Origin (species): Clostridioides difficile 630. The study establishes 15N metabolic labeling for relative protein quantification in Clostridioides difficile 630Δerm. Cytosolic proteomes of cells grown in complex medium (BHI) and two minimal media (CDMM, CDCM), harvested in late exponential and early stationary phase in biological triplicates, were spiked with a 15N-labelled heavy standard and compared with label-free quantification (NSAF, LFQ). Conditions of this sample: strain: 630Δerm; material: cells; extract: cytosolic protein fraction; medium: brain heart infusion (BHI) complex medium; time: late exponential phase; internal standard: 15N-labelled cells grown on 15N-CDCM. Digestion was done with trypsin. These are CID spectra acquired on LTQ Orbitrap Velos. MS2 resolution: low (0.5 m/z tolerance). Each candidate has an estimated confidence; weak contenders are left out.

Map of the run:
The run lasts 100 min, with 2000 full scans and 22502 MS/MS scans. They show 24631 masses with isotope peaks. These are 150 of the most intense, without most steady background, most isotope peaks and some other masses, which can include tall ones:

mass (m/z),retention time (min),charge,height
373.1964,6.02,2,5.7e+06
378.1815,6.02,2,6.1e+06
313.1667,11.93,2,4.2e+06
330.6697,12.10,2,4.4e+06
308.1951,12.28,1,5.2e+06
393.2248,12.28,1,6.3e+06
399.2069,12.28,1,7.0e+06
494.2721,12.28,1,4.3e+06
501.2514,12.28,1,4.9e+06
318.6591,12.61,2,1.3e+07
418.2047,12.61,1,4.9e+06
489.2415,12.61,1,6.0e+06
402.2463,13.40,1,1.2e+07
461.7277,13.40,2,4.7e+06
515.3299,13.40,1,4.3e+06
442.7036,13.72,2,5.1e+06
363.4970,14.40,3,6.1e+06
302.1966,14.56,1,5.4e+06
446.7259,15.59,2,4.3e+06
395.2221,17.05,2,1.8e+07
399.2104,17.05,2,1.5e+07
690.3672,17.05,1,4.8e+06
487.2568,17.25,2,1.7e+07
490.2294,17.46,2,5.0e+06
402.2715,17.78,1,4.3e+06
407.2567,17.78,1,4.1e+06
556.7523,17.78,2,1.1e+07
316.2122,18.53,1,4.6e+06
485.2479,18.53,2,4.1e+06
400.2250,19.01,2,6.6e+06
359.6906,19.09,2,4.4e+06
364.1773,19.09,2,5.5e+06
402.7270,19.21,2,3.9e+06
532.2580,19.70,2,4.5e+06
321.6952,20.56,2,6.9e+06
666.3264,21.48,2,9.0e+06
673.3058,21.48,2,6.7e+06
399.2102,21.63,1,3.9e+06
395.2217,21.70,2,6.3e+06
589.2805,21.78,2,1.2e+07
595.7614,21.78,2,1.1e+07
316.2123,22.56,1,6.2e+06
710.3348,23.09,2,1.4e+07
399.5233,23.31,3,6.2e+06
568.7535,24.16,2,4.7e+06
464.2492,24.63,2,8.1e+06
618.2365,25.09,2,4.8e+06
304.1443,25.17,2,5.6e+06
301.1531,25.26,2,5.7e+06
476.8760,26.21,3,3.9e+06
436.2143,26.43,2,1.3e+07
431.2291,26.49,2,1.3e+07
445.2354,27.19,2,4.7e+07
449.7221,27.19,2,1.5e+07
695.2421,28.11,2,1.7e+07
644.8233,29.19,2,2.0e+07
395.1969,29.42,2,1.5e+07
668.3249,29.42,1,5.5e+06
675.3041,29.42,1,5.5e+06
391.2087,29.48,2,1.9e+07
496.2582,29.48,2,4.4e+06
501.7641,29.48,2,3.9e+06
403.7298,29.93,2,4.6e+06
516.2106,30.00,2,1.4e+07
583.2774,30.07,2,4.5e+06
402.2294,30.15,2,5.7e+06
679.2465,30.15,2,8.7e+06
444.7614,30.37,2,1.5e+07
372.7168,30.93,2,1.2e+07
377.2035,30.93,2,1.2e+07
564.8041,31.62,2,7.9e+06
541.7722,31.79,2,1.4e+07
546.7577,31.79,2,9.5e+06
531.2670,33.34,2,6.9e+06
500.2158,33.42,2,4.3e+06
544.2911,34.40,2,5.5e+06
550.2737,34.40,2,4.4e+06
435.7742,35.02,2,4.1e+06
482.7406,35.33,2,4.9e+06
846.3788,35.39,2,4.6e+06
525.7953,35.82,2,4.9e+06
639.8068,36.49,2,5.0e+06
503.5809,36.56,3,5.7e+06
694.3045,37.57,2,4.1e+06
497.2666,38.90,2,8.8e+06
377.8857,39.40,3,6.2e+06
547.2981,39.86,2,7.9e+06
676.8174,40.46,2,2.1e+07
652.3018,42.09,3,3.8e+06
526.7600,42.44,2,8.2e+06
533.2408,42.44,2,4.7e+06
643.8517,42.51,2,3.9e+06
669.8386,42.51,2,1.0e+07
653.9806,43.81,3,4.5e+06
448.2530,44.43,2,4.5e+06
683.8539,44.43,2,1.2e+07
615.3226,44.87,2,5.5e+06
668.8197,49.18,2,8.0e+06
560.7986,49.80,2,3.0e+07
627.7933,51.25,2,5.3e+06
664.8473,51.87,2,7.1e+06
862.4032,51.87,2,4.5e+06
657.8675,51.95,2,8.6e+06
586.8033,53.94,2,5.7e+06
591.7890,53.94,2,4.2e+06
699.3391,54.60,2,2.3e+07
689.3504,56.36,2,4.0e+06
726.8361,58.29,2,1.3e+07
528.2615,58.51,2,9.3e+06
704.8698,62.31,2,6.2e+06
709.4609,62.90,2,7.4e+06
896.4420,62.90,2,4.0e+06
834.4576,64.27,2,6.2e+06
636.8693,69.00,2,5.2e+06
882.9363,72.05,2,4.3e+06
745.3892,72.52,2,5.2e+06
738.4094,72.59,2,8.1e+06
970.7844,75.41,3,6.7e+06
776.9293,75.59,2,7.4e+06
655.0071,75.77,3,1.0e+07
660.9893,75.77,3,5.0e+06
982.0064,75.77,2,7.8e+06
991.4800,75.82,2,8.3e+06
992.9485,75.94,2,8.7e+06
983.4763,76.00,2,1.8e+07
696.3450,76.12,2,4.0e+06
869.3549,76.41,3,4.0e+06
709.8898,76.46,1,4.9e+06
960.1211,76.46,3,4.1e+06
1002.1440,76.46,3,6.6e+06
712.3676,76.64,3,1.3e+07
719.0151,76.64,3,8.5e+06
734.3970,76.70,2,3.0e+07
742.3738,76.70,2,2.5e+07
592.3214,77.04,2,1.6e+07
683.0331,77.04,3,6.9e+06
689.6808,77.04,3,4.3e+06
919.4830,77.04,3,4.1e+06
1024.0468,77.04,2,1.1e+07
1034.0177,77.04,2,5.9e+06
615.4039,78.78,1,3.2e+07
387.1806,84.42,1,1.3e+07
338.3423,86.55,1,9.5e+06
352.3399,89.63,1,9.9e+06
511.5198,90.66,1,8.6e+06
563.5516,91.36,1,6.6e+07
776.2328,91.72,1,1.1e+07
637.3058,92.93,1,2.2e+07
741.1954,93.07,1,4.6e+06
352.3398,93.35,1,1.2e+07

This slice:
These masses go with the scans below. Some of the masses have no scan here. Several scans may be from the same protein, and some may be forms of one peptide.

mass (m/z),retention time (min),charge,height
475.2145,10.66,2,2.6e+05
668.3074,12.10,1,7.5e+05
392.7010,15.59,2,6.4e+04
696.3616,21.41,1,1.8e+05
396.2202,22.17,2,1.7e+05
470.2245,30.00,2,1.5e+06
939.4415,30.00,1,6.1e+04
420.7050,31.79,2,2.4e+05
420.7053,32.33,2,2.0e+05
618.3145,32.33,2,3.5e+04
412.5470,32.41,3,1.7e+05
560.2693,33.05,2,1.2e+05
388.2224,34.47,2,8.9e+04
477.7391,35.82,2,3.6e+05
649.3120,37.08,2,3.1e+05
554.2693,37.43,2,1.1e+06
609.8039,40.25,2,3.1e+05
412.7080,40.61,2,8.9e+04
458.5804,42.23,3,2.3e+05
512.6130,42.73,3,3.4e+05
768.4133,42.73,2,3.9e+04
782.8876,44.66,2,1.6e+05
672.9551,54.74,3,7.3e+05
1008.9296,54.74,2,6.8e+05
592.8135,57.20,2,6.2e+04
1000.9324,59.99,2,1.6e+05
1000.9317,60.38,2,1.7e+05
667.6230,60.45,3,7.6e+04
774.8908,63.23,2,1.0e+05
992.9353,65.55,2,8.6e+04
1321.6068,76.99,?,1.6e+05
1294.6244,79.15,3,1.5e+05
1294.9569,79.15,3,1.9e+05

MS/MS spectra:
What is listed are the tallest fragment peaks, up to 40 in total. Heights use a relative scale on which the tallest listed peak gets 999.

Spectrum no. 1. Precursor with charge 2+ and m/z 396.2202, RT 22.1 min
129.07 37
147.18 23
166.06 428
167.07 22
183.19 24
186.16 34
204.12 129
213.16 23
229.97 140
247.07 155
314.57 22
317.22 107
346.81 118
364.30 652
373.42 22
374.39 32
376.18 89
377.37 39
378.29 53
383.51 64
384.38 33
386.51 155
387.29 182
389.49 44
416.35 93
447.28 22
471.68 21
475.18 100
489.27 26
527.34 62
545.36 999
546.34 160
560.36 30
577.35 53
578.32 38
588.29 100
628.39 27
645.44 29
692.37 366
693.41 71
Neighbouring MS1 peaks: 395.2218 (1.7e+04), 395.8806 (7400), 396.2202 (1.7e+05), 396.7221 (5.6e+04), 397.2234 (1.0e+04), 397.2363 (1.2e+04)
What it could be:
1. VM[Oxidation]EVLGK [0.99]
Explained peaks: 545.36 = y5, 692.37 = y6, 387.29 = precursor-H2O 2+, 546.34 = y5 isotope, 247.07 = b2, 204.12 = y2, 346.81 = y6 2+, 317.22 = y3, 588.29 = b5, 475.18 = b4, 416.35 = y4, 376.18 = b3, 693.41 = y6 isotope, 527.34 = y5-H2O, 129.07 = y1-H2O, 186.16 = y2-H2O, 645.44 = b6, 147.18 = y1, 447.28 = a4

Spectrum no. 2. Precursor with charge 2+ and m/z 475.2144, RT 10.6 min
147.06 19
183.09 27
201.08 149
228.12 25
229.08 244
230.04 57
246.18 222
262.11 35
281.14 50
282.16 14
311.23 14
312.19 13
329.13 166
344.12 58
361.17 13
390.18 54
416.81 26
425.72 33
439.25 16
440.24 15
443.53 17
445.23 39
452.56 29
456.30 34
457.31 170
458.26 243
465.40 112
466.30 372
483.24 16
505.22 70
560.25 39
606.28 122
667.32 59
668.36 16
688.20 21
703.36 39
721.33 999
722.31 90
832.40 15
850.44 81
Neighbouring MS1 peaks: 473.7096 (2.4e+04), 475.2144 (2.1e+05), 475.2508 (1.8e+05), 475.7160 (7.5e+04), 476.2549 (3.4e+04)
What it could be:
1. VEDTDQSR [0.99]
Explained peaks: 721.33 = y6, 466.30 = precursor-H2O 2+, 229.08 = b2, 201.08 = a2, 606.28 = y5, 722.31 = y6 isotope, 850.44 = y7, 505.22 = y4, 344.12 = b3, 390.18 = y3, 445.23 = b4, 560.25 = b5, 703.36 = y6-H2O, 262.11 = y2, 425.72 = y7 2+, 416.81 = y7-H2O 2+, 688.20 = b6

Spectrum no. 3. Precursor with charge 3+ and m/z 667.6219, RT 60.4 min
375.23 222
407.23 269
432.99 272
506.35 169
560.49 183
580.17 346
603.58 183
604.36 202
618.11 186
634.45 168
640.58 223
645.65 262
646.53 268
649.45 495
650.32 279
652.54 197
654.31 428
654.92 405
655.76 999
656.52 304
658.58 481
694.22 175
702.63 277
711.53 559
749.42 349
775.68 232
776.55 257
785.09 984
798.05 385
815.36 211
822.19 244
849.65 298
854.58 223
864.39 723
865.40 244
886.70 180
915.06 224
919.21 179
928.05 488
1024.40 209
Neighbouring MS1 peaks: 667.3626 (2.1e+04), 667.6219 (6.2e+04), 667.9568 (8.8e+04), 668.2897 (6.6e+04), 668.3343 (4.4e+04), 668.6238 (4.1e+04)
What it could be:
1. GDMEFNTNDLDDQVLM[Oxidation]K [0.99]
Explained peaks: 785.09 = y13 2+, 864.39 = y7, 711.53 = y12 2+, 928.05 = b16 2+, 654.31 = y11 2+, 798.05 = b14 2+, 749.42 = y6, 580.17 = b5, 849.65 = y14 2+, 432.99 = b4 or y7 2+, 407.23 = y3, 865.40 = y7 isotope, 915.06 = y15 2+, 854.58 = b15 2+, 375.23 = y6 2+, 1024.40 = b9, 694.22 = b6, 506.35 = y4, 634.45 = y5

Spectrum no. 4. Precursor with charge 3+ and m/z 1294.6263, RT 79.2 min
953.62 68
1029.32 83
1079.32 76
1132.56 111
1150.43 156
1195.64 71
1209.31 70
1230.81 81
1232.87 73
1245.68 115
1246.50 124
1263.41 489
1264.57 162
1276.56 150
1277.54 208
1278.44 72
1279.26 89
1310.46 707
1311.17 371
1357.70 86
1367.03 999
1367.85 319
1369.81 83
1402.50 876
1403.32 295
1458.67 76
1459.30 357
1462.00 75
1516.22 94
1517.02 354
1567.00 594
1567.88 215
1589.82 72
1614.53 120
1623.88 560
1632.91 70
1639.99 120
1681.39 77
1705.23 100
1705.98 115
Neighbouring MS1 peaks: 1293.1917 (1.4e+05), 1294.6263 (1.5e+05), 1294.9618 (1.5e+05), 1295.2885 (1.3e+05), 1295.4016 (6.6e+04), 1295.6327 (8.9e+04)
What it could be:
1. DGDDAYLTDLAIPFLIEDGFITEEEATNKYDFLK [0.60]
2. something unlisted [0.40]
Explained peaks: 1367.03 = y23 2+, 1402.50 = y24 2+, 1310.46 = y22 2+, 1567.00 = y27 2+, 1263.41 = b23 2+ or b12, 1150.43 = b11, 1614.53 = y28-H2O 2+, 1245.68 = b12-H2O, 1132.56 = b11-H2O, 1705.23 = y29 2+, 1516.22 = y26 2+, 1357.70 = y11, 1079.32 = b10, 1458.67 = y25 2+

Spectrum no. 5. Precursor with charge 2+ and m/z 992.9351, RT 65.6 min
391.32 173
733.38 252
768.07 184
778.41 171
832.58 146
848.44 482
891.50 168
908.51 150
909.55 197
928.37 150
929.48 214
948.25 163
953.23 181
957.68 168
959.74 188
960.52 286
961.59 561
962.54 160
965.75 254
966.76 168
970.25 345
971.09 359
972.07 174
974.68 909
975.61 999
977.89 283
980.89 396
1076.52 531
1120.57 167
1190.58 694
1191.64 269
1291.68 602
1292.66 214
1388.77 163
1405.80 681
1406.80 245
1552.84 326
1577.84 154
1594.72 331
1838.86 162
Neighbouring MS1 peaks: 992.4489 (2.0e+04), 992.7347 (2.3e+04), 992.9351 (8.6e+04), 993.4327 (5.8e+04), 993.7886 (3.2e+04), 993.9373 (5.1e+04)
Relative to scan 3, this peptide measures about 15.99 Da lighter. Shifted by that mass: scan 3's y3 to 391.32, y6 to 733.38, y7 to 848.44.
What it could be:
1. GDMEFNTNDLDDQVLMK [0.99]
Explained peaks: 1190.58 = y10, 1405.80 = y12, 1291.68 = y11, 961.59 = y8, 1076.52 = y9, 848.44 = y7, 1594.72 = b14, 1552.84 = y13, 1191.64 = y10 isotope, 733.38 = y6, 1406.80 = y12 isotope, 1292.66 = y11 isotope, 909.55 = b8, 768.07 = y13-H2O 2+, 391.32 = y3, 778.41 = b7-NH3, 891.50 = b8-H2O, 1120.57 = b10-NH3, 1388.77 = y12-NH3, 1838.86 = b16, 962.54 = y8 isotope, 1577.84 = b14-NH3, 832.58 = y14-H2O 2+

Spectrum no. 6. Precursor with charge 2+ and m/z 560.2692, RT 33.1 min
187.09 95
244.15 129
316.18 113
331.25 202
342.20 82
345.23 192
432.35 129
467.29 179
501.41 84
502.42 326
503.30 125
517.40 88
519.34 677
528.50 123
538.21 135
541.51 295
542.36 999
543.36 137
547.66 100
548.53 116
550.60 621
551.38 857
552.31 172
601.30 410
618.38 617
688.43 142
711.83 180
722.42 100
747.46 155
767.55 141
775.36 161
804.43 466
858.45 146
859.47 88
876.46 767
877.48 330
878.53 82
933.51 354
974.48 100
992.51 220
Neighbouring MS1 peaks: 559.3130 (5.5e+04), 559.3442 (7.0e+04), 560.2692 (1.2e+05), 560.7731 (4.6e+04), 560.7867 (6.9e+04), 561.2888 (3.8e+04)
What it could be:
1. GEEWVSSTPK [0.99]
Explained peaks: 551.38 = precursor-H2O 2+, 876.46 = b8, 519.34 = y5, 618.38 = y6, 804.43 = y7, 601.30 = b5, 933.51 = y8, 877.48 = b8 isotope, 502.42 = b4, 345.23 = y3, 467.29 = y8 2+, 775.36 = b7, 858.45 = b8-H2O, 688.43 = b6, 244.15 = y2, 432.35 = y4, 503.30 = b4 isotope, 316.18 = b3, 187.09 = b2, 859.47 = b8-H2O isotope

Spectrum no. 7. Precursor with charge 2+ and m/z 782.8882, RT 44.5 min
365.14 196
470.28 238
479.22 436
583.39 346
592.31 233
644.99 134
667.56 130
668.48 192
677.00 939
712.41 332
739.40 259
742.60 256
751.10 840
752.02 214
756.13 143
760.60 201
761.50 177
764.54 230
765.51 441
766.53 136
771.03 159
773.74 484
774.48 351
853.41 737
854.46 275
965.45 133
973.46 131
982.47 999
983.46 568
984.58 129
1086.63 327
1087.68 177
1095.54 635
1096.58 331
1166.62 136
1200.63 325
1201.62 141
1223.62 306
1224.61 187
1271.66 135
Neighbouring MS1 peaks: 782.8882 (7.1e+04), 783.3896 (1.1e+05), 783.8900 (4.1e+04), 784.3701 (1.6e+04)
What it could be:
1. LVEGAIENM[Oxidation]LNAM[Oxidation]K [0.99]
Explained peaks: 982.47 = y8, 677.00 = y12 2+, 853.41 = y7, 1095.54 = y9, 983.46 = y8 isotope, 773.74 = precursor-H2O 2+, 479.22 = y4, 583.39 = b6, 712.41 = b7, 1096.58 = y9 isotope, 1086.63 = b10, 1200.63 = b11, 1223.62 = y11, 854.46 = y7 isotope, 739.40 = y6, 470.28 = b5, 592.31 = y5, 365.14 = y3, 1224.61 = y11 isotope, 1087.68 = b10 isotope, 1201.62 = b11 isotope, 1166.62 = y10, 1271.66 = b12, 965.45 = y8-NH3, 973.46 = b9

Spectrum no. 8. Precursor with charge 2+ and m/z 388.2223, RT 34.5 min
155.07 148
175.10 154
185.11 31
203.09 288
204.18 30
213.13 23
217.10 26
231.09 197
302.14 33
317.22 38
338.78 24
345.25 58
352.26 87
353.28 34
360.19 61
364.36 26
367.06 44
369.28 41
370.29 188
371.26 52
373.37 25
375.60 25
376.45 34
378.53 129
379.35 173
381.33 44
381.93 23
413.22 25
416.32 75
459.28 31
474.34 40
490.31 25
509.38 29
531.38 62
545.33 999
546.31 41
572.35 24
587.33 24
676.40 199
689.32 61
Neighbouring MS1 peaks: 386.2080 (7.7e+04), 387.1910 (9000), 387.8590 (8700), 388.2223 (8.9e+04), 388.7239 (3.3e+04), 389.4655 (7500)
Against scan 1, this peptide measures about 16.00 Da lighter. The peaks in common include that scan's y2, y3, y4 and y5. Shifted by that mass: scan 1's b2 to 231.09, b3 to 360.19, b4 to 459.28, b5 to 572.35, y6 to 676.40.
What it could be:
1. VMEVLGK [0.99]
Explained peaks: 545.33 = y5, 203.09 = a2, 676.40 = y6, 231.09 = b2, 379.35 = precursor-H2O 2+, 416.32 = y4, 360.19 = b3, 546.31 = y5 isotope, 317.22 = y3, 459.28 = b4, 204.18 = y2, 572.35 = b5, 213.13 = b2-H2O

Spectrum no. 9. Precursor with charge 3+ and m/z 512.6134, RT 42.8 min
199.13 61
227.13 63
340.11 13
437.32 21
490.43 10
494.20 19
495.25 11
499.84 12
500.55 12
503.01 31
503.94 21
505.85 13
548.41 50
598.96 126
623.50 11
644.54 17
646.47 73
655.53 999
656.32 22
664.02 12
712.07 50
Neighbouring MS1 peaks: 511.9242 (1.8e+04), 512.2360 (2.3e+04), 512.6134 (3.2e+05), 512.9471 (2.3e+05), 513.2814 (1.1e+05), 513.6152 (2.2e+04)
What it could be:
1. IILTGQM[Oxidation]HGPDLPK [0.90]
Explained peaks: 655.53 = y12 2+, 598.96 = y11 2+, 646.47 = y12-H2O 2+, 199.13 = a2, 712.07 = y13 2+, 548.41 = y10 2+, 437.32 = y12 3+

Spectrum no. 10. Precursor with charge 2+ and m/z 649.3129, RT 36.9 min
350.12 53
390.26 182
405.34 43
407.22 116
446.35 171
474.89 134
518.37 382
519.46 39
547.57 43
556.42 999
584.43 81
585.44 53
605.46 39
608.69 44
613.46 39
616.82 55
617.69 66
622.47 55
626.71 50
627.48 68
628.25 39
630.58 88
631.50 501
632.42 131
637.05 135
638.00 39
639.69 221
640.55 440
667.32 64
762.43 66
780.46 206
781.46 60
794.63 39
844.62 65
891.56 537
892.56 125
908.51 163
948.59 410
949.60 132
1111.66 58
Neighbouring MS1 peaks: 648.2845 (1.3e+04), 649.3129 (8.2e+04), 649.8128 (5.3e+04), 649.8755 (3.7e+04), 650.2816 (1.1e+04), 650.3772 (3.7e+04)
What it could be:
1. GEYGPYIQSQR [0.99]
Explained peaks: 556.42 = y9 2+, 891.56 = y7, 631.50 = y5, 640.55 = precursor-H2O 2+, 948.59 = y8, 518.37 = y4, 780.46 = b7, 390.26 = y3, 446.35 = y7 2+, 908.51 = b8, 474.89 = y8 2+, 949.60 = y8 isotope, 632.42 = y5 isotope, 892.56 = y7 isotope, 407.22 = b4, 762.43 = b7-H2O, 667.32 = b6, 781.46 = b7 isotope, 1111.66 = y9, 350.12 = b3, 613.46 = y5-H2O, 794.63 = y6, 519.46 = y4 isotope

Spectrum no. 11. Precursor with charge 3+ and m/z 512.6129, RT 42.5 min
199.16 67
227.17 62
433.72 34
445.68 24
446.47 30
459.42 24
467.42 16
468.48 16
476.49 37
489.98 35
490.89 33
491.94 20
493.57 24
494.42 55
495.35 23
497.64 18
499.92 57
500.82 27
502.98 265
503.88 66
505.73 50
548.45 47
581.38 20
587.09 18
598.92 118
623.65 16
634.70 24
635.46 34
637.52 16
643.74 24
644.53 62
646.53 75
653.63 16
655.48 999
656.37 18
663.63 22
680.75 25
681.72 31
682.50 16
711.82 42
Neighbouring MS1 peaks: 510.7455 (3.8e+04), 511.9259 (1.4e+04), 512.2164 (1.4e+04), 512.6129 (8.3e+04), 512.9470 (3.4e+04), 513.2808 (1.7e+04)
The same precursor as scan 9 and at about the same time. Recurring here: scan 9's y10 2+, y11 2+ and y12 2+.
What it could be:
1. IILTGQM[Oxidation]HGPDLPK [0.90]
Explained peaks: 655.48 = y12 2+, 598.92 = y11 2+, 199.16 = a2, 548.45 = y10 2+

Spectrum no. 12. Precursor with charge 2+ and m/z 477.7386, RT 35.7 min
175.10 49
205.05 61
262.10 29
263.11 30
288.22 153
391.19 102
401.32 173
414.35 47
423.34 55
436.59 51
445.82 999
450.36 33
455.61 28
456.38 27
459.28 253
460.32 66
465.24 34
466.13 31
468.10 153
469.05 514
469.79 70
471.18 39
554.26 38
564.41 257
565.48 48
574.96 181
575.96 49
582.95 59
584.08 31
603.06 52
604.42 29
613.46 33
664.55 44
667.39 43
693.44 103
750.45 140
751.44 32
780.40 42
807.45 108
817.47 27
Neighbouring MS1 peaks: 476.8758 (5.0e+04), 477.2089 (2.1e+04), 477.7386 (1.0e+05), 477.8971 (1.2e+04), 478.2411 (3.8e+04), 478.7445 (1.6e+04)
What it could be:
1. M[Oxidation]GGEYILR [0.99]
Explained peaks: 469.05 = precursor-H2O 2+, 564.41 = y4, 401.32 = y3, 288.22 = y2, 750.45 = y6, 807.45 = y7, 693.44 = y5, 391.19 = b4, 205.05 = b2, 175.10 = y1, 565.48 = y4 isotope, 667.39 = b6, 780.40 = b7, 554.26 = b5, 751.44 = y6 isotope, 262.10 = b3

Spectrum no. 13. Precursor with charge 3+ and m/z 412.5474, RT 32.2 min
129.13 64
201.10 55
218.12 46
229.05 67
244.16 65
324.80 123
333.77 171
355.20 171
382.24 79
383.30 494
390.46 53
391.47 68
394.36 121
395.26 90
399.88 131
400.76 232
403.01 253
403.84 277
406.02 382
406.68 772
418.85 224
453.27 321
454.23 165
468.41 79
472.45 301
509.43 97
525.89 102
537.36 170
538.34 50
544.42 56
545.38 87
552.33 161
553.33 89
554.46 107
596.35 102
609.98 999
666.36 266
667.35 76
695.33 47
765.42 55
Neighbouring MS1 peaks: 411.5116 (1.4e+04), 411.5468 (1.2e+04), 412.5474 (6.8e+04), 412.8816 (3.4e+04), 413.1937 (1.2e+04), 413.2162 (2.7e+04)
What it could be:
1. QGDVAVEDFKK [0.99]
Explained peaks: 406.68 = precursor-H2O 3+, 383.30 = y6 2+, 453.27 = b5-H2O, 472.45 = b9-H2O 2+, 666.36 = y5, 418.85 = y7 2+, 333.77 = y5 2+, 537.36 = y4, 552.33 = b6-H2O, 324.80 = y5-H2O 2+, 554.46 = y10 2+, 525.89 = y9 2+, 545.38 = b10 2+ or y10-H2O 2+, 382.24 = b4-H2O, 468.41 = y8 2+, 667.35 = y5 isotope, 129.13 = y1-H2O, 765.42 = y6, 538.34 = y4 isotope

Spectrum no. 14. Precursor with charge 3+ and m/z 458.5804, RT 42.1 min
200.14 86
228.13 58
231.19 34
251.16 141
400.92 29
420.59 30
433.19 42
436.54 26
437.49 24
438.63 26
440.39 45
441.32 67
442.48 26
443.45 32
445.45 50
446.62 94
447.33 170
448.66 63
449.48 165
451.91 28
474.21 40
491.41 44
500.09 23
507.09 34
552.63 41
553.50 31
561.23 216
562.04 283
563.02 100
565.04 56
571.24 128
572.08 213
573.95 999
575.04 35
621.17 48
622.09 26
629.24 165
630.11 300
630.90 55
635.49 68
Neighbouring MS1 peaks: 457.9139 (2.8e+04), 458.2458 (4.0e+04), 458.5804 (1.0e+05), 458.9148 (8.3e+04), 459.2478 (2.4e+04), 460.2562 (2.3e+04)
What it could be:
1. NLSKEEVEANIK [0.95]
Explained peaks: 573.95 = y10 2+, 630.11 = y11 2+, 572.08 = b5, 200.14 = a2, 228.13 = b2

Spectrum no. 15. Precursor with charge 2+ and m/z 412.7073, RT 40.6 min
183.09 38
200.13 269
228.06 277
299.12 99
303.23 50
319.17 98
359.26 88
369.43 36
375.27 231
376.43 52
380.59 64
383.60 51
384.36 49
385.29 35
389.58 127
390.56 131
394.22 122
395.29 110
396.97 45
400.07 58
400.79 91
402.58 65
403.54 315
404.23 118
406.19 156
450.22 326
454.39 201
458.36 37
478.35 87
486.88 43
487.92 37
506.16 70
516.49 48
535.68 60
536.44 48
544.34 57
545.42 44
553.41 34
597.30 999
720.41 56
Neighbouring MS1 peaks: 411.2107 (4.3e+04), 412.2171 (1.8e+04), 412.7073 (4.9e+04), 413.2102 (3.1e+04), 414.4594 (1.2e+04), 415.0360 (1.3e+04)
What it could be:
1. NLFMGSR [0.90]
Explained peaks: 597.30 = y5, 450.22 = y4, 403.54 = precursor-H2O 2+, 228.06 = b2, 200.13 = a2, 375.27 = b3, 299.12 = y5 2+, 319.17 = y3, 506.16 = b4, 376.43 = b3 isotope

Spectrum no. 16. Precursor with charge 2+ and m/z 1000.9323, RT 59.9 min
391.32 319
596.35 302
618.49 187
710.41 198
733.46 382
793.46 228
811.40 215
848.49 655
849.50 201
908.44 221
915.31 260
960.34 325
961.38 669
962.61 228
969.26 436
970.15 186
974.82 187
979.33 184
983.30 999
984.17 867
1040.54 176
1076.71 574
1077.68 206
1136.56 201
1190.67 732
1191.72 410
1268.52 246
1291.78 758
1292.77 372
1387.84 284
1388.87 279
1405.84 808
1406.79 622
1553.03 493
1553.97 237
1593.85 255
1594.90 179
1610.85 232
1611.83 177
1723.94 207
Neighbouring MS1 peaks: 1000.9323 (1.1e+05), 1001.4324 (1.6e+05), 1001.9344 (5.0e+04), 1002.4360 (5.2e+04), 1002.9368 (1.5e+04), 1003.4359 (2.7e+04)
Compared with scan 5, the neutral mass is about 15.99 Da heavier. The peaks in common include scan 5's y6, y7, y8, y9, y10, y11, y12 and y13. Shifted by that mass: that scan's b14 to 1610.85.
What it could be:
1. GDM[Oxidation]EFNTNDLDDQVLMK [0.99]
Explained peaks: 1405.84 = y12, 1291.78 = y11, 1190.67 = y10, 961.38 = y8, 848.49 = y7, 1406.79 = y12 isotope, 1076.71 = y9, 1553.03 = y13, 1191.72 = y10 isotope, 733.46 = y6, 1292.77 = y11 isotope, 391.32 = y3, 596.35 = b5, 1387.84 = y12-H2O, 1388.87 = y12-H2O isotope, 915.31 = y15 2+, 1593.85 = b14-NH3, 1268.52 = b11, 1553.97 = y13 isotope, 1610.85 = b14, 793.46 = b7-H2O, 908.44 = b8-NH3, 811.40 = b7, 1723.94 = b15, 1077.68 = y9 isotope, 849.50 = y7 isotope, 1136.56 = b10-NH3, 710.41 = b6, 618.49 = y5, 1594.90 = b14-NH3 isotope, 1611.83 = b14 isotope, 1040.54 = b9

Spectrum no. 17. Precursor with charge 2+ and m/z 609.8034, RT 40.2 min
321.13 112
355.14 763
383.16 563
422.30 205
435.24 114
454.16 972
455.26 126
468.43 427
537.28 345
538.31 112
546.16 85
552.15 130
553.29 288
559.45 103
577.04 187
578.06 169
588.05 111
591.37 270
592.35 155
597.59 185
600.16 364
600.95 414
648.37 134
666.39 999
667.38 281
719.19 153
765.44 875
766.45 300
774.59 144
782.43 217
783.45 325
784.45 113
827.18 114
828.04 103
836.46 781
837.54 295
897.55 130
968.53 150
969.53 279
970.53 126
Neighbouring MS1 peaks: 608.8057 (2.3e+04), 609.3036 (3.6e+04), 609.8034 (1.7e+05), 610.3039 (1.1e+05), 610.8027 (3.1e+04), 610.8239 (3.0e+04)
Relative to scan 13, this peptide measures about 17.03 Da lighter. Shared peaks include that scan's y4, y5, y6 and y8 2+.
What it could be:
1. [Gln->pyro-Glu]-QGDVAVEDFKK [0.99]
Explained peaks: 666.39 = y5, 454.16 = b5, 765.44 = y6, 836.46 = y7, 355.14 = a4, 383.16 = b4, 468.43 = y8 2+, 600.95 = precursor-H2O 2+, 537.28 = y4, 766.45 = y6 isotope, 837.54 = y7 isotope, 553.29 = b6, 667.38 = y5 isotope, 422.30 = y3, 648.37 = y5-H2O, 455.26 = b5 isotope, 538.31 = y4 isotope

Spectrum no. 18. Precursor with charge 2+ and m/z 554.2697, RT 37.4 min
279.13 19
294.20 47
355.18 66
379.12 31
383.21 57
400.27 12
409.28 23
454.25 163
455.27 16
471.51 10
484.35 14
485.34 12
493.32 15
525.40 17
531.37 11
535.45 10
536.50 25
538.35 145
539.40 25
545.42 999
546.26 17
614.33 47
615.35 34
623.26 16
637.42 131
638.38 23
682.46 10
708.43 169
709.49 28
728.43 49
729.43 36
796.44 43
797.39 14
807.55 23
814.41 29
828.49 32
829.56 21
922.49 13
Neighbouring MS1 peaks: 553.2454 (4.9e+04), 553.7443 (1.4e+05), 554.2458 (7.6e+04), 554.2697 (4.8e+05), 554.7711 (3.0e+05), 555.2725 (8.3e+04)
Against scan 13, this peptide measures about 128.10 Da lighter. Moved by the same mass: scan 13's y4 to 409.28 (y3 here), y5 to 538.35 (y4 here), y6 to 637.42 (y5 here).
What it could be:
1. QGDVAVEDFK [0.99]
Explained peaks: 545.42 = precursor-H2O 2+, 708.43 = y6, 454.25 = b5-NH3, 538.35 = y4, 637.42 = y5, 383.21 = b4-NH3, 294.20 = y2, 796.44 = b8-H2O, 814.41 = b8, 709.49 = y6 isotope, 539.40 = y4 isotope, 807.55 = y7, 409.28 = y3, 638.38 = y5 isotope, 455.27 = b5-NH3 isotope

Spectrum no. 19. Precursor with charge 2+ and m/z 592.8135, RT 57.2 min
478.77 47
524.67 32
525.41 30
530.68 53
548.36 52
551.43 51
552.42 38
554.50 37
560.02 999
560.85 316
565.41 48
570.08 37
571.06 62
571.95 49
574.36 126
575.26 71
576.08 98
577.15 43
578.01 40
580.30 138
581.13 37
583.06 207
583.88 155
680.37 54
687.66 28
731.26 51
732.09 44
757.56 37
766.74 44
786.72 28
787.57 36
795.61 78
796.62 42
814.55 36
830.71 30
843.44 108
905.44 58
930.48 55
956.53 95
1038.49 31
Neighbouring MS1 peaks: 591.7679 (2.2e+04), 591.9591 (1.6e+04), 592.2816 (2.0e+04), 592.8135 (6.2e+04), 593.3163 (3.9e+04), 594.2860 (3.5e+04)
What it could be:
1. LDIYQEYIK [0.90]
Explained peaks: 843.44 = y6, 956.53 = y7, 680.37 = y5, 1038.49 = b8

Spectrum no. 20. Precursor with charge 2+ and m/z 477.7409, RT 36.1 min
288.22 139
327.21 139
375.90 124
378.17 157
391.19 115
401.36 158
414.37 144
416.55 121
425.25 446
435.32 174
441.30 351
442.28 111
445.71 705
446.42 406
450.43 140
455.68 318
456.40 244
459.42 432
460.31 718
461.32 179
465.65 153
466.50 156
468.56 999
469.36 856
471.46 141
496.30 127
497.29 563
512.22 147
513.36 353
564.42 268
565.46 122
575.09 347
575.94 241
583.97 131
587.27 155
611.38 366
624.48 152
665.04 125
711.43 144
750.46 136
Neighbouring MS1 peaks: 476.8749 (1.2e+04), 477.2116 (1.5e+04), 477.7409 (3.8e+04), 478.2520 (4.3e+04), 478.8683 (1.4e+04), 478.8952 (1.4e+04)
The same precursor as scan 12 and at about the same time. Recurring here: that scan's b4, y2, y3, y4 and y6.
What it could be:
1. M[Oxidation]GGEYILR [0.95]
Explained peaks: 468.56 = precursor-H2O 2+, 564.42 = y4, 401.36 = y3, 288.22 = y2, 750.46 = y6, 375.90 = y6 2+, 565.46 = y4 isotope, 391.19 = b4

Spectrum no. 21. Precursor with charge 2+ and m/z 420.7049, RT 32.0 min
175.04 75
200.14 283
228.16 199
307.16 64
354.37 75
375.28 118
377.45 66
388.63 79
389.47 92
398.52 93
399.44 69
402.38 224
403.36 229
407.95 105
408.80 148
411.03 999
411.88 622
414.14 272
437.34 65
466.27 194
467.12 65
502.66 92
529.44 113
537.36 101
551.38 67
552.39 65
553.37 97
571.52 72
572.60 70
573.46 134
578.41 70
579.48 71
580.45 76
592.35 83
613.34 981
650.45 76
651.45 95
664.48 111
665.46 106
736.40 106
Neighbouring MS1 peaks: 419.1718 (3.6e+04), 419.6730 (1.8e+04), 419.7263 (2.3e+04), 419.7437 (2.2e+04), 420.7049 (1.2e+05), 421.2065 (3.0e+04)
Against scan 15, this peptide measures about 16.00 Da heavier. The peaks in common include that scan's b2 and b3. Moved by the same mass, divided by the ion's charge: scan 15's y4 to 466.27, y5 to 613.34, y5 2+ to 307.16.
What it could be:
1. NLFM[Oxidation]GSR [0.95]
Explained peaks: 613.34 = y5, 200.14 = a2, 228.16 = b2, 466.27 = y4, 375.28 = b3, 175.04 = y1, 579.48 = b5, 551.38 = a5, 467.12 = y4 isotope, 307.16 = y5 2+

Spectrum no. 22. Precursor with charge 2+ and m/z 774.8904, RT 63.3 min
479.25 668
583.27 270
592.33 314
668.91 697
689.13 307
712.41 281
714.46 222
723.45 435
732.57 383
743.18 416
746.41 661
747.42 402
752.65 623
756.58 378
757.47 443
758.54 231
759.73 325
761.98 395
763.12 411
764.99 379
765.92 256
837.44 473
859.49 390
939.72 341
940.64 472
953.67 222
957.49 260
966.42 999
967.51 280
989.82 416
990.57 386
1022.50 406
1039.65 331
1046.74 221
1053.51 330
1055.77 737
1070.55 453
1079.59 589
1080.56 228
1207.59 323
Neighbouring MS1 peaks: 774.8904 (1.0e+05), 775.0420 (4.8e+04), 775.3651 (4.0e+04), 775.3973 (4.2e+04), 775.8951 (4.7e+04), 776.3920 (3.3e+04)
Compared with scan 7, this peptide measures about 16.00 Da lighter. Shared peaks include scan 7's b6, b7, y4 and y5. Moved by the same mass: that scan's b9 to 957.49, b10 to 1070.55, y6 to 723.45, y7 to 837.44, y8 to 966.42.
What it could be:
1. LVEGAIENMLNAM[Oxidation]K [0.99]
Explained peaks: 966.42 = y8, 668.91 = y12 2+, 479.25 = y4, 1079.59 = y9, 837.44 = y7, 1070.55 = b10, 723.45 = y6, 1207.59 = y11, 592.33 = y5, 712.41 = b7, 967.51 = y8 isotope, 583.27 = b6, 957.49 = b9, 1080.56 = y9 isotope

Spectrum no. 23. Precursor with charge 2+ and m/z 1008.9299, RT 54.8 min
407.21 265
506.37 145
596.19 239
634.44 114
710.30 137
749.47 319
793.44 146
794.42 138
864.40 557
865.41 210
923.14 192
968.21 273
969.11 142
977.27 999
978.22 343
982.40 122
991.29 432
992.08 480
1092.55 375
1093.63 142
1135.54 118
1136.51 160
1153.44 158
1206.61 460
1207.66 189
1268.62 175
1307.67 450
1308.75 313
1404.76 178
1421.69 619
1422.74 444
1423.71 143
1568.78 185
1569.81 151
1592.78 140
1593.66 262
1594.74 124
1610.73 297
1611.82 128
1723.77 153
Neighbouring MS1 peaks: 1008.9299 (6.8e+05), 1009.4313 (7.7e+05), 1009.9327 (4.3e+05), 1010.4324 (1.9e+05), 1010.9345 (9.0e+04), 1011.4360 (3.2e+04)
Against scan 16, this peptide measures about 16.00 Da heavier. The peaks in common include scan 16's b5, b6, b11, b14 and b15. Shifted by that mass: that scan's y3 to 407.21, y5 to 634.44, y6 to 749.47, y7 to 864.40, y9 to 1092.55.
What it could be:
1. GDM[Oxidation]EFNTNDLDDQVLM[Oxidation]K [0.99]
Explained peaks: 1421.69 = y12, 864.40 = y7, 1206.61 = y10, 1307.67 = y11, 1422.74 = y12 isotope, 1092.55 = y9, 749.47 = y6, 1308.75 = y11 isotope, 1610.73 = b14, 407.21 = y3, 1593.66 = b14-NH3, 596.19 = b5, 865.41 = y7 isotope, 923.14 = y15 2+, 1207.66 = y10 isotope, 1568.78 = y13, 1404.76 = y12-NH3, 1268.62 = b11, 1136.51 = b10-NH3, 1153.44 = b10, 1723.77 = b15, 1569.81 = y13 isotope, 793.44 = b7-H2O, 506.37 = y4, 1093.63 = y9 isotope, 1592.78 = b14-H2O, 710.30 = b6, 1611.82 = b14 isotope, 1594.74 = b14-NH3 isotope, 1135.54 = b10-H2O, 634.44 = y5

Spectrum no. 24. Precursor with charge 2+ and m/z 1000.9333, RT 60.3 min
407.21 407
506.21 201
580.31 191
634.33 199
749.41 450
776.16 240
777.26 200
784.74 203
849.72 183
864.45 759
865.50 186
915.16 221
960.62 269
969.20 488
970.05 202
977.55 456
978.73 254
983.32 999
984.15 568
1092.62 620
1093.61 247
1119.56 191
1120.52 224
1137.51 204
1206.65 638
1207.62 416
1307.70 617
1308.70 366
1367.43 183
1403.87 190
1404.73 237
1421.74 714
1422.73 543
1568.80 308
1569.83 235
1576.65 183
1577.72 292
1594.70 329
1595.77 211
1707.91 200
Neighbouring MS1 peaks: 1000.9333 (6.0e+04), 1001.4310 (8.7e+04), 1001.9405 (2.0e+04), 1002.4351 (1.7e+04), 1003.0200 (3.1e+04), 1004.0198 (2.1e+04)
Same neutral mass as scan 3, in a different charge state and at about the same time. The peaks in common include scan 3's b5, y3, y4, y5, y6, y7, y14 2+ and y15 2+.
What it could be:
1. GDMEFNTNDLDDQVLM[Oxidation]K [0.99]
Explained peaks: 864.45 = y7, 1421.74 = y12, 1206.65 = y10, 1092.62 = y9, 1307.70 = y11, 1422.73 = y12 isotope, 977.55 = y8, 749.41 = y6, 1207.62 = y10 isotope, 407.21 = y3, 1308.70 = y11 isotope, 1594.70 = b14, 1568.80 = y13, 1577.72 = b14-NH3, 960.62 = y8-NH3, 978.73 = y8 isotope, 1093.61 = y9 isotope, 776.16 = y13-H2O 2+, 1404.73 = y12-NH3, 1569.83 = y13 isotope, 1120.52 = b10-NH3, 915.16 = y15 2+, 1595.77 = b14 isotope, 1137.51 = b10, 506.21 = y4, 1707.91 = b15, 634.33 = y5, 1119.56 = b10-H2O, 580.31 = b5, 865.50 = y7 isotope, 849.72 = y14 2+, 1367.43 = b12, 1576.65 = b14-H2O

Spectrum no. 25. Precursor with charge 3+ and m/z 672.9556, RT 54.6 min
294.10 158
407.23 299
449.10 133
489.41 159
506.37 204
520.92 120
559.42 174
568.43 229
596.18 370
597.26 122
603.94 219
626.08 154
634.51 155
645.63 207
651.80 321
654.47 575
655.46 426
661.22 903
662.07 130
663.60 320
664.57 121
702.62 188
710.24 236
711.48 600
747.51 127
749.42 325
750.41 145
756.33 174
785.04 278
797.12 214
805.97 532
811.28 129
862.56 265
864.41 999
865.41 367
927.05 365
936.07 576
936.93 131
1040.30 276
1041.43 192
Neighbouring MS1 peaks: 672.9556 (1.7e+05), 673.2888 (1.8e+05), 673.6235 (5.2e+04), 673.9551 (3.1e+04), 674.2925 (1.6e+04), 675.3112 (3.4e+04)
Same neutral mass as scan 23, at another charge and at about the same time. Shared peaks include scan 23's b5, b6, y3, y4, y6 and y7.
What it could be:
1. GDM[Oxidation]EFNTNDLDDQVLM[Oxidation]K [0.99]
Explained peaks: 864.41 = y7, 711.48 = y12 2+, 936.07 = b16 2+, 654.47 = y11 2+, 805.97 = b14 2+, 596.18 = b5, 865.41 = y7 isotope, 927.05 = b16-H2O 2+, 749.42 = y6, 407.23 = y3, 785.04 = y13 2+, 1040.30 = b9, 862.56 = b15 2+, 710.24 = b6, 568.43 = b10-H2O 2+, 603.94 = y10 2+, 506.37 = y4, 1041.43 = b9 isotope, 756.33 = b13 2+, 489.41 = y8 2+, 294.10 = y2, 634.51 = y5 or b11 2+, 750.41 = y6 isotope, 449.10 = b4, 811.28 = b7, 747.51 = b13-H2O 2+, 597.26 = b5 isotope, 520.92 = b9 2+

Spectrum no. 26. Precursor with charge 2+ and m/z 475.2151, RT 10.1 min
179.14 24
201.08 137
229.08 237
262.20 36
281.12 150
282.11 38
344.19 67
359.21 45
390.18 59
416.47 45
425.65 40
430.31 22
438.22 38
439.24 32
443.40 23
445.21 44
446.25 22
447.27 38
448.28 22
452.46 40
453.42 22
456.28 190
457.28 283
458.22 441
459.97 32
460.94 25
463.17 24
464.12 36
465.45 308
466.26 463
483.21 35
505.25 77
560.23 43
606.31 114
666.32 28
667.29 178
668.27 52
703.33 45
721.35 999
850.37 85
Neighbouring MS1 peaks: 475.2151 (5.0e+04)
The same precursor as scan 2. Recurring here: scan 2's b5, y2, y3, y4, y5, y6, y7 and y7 2+.
What it could be:
1. VEDTDQSR [0.99]
Explained peaks: 721.35 = y6, 466.26 = precursor-H2O 2+, 229.08 = b2, 201.08 = a2, 606.31 = y5, 850.37 = y7, 505.25 = y4, 344.19 = b3, 390.18 = y3, 703.33 = y6-H2O, 445.21 = b4, 560.23 = b5, 425.65 = y7 2+, 262.20 = y2

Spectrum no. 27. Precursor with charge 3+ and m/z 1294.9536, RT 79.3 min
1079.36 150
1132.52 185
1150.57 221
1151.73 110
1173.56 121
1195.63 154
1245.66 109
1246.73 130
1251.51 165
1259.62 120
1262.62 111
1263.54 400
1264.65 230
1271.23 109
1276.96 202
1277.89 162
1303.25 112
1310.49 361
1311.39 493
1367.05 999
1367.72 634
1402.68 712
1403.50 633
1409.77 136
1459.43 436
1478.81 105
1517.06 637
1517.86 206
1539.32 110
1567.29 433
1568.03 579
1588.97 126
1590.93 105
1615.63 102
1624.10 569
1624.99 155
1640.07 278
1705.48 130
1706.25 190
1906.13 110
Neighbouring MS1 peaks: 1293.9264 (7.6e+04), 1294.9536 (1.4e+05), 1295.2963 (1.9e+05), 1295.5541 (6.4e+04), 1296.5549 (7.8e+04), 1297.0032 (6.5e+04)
What it could be:
1. DGDDAYLTDLAIPFLIEDGFITEEEATN[Deamidated]KYDFLK [0.65]
2. something unlisted [0.35]
Explained peaks: 1367.05 = y23 2+, 1402.68 = y24 2+, 1517.06 = y26 2+, 1624.10 = y28 2+, 1459.43 = y25 2+, 1567.29 = y27 2+, 1263.54 = b12, 1310.49 = y22 2+, 1264.65 = b12 isotope, 1150.57 = b11, 1132.52 = b11-H2O or y19 2+, 1079.36 = b10, 1705.48 = y29 2+, 1906.13 = y16, 1151.73 = b11 isotope, 1245.66 = b12-H2O, 1590.93 = b29-H2O 2+

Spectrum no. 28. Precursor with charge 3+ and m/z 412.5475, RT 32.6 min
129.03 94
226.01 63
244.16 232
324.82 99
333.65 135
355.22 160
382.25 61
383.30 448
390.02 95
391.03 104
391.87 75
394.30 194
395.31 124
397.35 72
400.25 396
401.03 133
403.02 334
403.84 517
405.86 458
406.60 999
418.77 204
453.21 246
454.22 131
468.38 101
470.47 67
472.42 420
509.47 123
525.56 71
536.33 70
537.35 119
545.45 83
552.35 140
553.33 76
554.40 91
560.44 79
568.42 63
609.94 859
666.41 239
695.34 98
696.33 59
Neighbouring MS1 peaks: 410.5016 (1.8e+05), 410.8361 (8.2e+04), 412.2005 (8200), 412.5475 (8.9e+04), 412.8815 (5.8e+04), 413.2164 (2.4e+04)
Same precursor as scan 13 and at about the same time. Shared peaks include that scan's y4, y5, y5 2+, y6 2+, y7 2+, y8 2+ and y10 2+.
What it could be:
1. QGDVAVEDFKK [0.99]
Explained peaks: 406.60 = precursor-H2O 3+, 383.30 = y6 2+, 472.42 = b9-H2O 2+, 400.25 = b4, 453.21 = b5-H2O, 666.41 = y5, 418.77 = y7 2+, 552.35 = b6-H2O, 333.65 = y5 2+, 537.35 = y4, 468.38 = y8 2+, 324.82 = y5-H2O 2+, 554.40 = y10 2+, 545.45 = b10 2+ or y10-H2O 2+, 536.33 = b10-H2O 2+, 382.25 = b4-H2O

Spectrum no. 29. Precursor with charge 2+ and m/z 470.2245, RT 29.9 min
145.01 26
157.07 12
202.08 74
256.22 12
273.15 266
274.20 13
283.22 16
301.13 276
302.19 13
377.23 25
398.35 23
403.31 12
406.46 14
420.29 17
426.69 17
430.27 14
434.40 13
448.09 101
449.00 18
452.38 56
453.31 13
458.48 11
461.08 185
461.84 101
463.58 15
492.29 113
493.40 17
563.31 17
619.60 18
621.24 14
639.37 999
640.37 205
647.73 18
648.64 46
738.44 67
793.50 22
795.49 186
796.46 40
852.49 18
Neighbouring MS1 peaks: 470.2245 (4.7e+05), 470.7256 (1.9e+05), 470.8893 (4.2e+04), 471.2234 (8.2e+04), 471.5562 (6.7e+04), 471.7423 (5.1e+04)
What it could be:
1. SGGVFDTEK [0.99]
Explained peaks: 639.37 = y5, 301.13 = b4, 273.15 = a4, 640.37 = y5 isotope, 795.49 = y7, 461.08 = precursor-H2O 2+, 492.29 = y4, 448.09 = b5, 202.08 = b3, 738.44 = y6, 796.46 = y7 isotope, 145.01 = b2, 377.23 = y3, 398.35 = y7 2+, 793.50 = b8, 449.00 = b5 isotope, 563.31 = b6, 493.40 = y4 isotope

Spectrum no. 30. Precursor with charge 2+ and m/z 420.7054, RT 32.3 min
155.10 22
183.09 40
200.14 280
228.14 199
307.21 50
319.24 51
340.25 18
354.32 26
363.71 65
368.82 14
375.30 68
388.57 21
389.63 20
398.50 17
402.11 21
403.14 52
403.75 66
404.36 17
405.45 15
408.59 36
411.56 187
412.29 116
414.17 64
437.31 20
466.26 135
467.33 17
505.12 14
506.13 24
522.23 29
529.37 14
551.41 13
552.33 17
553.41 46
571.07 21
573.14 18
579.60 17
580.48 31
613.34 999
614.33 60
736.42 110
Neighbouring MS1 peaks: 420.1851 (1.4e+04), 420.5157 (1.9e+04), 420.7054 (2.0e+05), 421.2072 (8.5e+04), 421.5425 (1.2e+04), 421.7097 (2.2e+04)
Same precursor as scan 21 and at about the same time. Shared peaks include scan 21's b2, b3, y4, y5 and y5 2+.
What it could be:
1. NLFM[Oxidation]GSR [0.99]
Explained peaks: 613.34 = y5, 200.14 = a2, 228.14 = b2, 411.56 = precursor-H2O 2+, 466.26 = y4, 375.30 = b3, 363.71 = y6 2+, 614.33 = y5 isotope, 319.24 = y3, 307.21 = y5 2+, 522.23 = b4, 467.33 = y4 isotope

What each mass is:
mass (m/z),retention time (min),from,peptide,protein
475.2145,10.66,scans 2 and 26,VEDTDQSR,gltX
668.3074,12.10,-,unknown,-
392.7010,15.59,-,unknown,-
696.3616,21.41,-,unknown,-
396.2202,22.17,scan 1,VM[Oxidation]EVLGK,gltX
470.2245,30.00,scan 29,SGGVFDTEK,gltX
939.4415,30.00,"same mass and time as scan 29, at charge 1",SGGVFDTEK,gltX
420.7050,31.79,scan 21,NLFM[Oxidation]GSR,gltX
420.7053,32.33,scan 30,NLFM[Oxidation]GSR,gltX
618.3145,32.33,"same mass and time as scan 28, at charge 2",QGDVAVEDFKK,gltX
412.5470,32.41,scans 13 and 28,QGDVAVEDFKK,gltX
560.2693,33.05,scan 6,GEEWVSSTPK,gltX
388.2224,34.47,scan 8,VMEVLGK,gltX
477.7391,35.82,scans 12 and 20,M[Oxidation]GGEYILR,gltX
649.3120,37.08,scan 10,GEYGPYIQSQR,gltX
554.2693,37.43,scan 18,QGDVAVEDFK,gltX
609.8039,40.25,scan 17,[Gln->pyro-Glu]-QGDVAVEDFKK,gltX
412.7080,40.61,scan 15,NLFMGSR,gltX
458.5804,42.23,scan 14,NLSKEEVEANIK,gltX
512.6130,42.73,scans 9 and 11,IILTGQM[Oxidation]HGPDLPK,gltX
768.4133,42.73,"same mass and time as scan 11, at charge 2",IILTGQM[Oxidation]HGPDLPK,gltX
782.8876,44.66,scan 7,LVEGAIENM[Oxidation]LNAM[Oxidation]K,gltX
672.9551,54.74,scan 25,GDM[Oxidation]EFNTNDLDDQVLM[Oxidation]K,gltX
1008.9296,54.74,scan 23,GDM[Oxidation]EFNTNDLDDQVLM[Oxidation]K,gltX
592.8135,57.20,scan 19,LDIYQEYIK,gltX
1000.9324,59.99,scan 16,GDM[Oxidation]EFNTNDLDDQVLMK,gltX
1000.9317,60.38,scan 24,GDMEFNTNDLDDQVLM[Oxidation]K,gltX
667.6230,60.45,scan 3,GDMEFNTNDLDDQVLM[Oxidation]K,gltX
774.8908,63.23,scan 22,LVEGAIENMLNAM[Oxidation]K,gltX
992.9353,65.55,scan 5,GDMEFNTNDLDDQVLMK,gltX
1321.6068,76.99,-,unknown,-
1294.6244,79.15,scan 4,DGDDAYLTDLAIPFLIEDGFITEEEATNKYDFLK (uncertain),"gltX, if the peptide is right"
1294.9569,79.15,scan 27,DGDDAYLTDLAIPFLIEDGFITEEEATN[Deamidated]KYDFLK (uncertain),"gltX, if the peptide is right"

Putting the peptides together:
- Scans 1, 2, 3, 5, 6, 7, 8, 9, 10, 11, 12, 13, 14, 15, 16, 17, 18, 19, 20, 21, 22, 23, 24, 25, 26, 28, 29 and 30: 14 peptides of Glutamate--tRNA ligase (gltX, Q18CD6). These scans cover residues 33-62, 84-103, 143-154, 179-195, 221-230, 263-273, 316-324 and 451-478 of its 493 residues. Scans 4 and 27 may belong here too.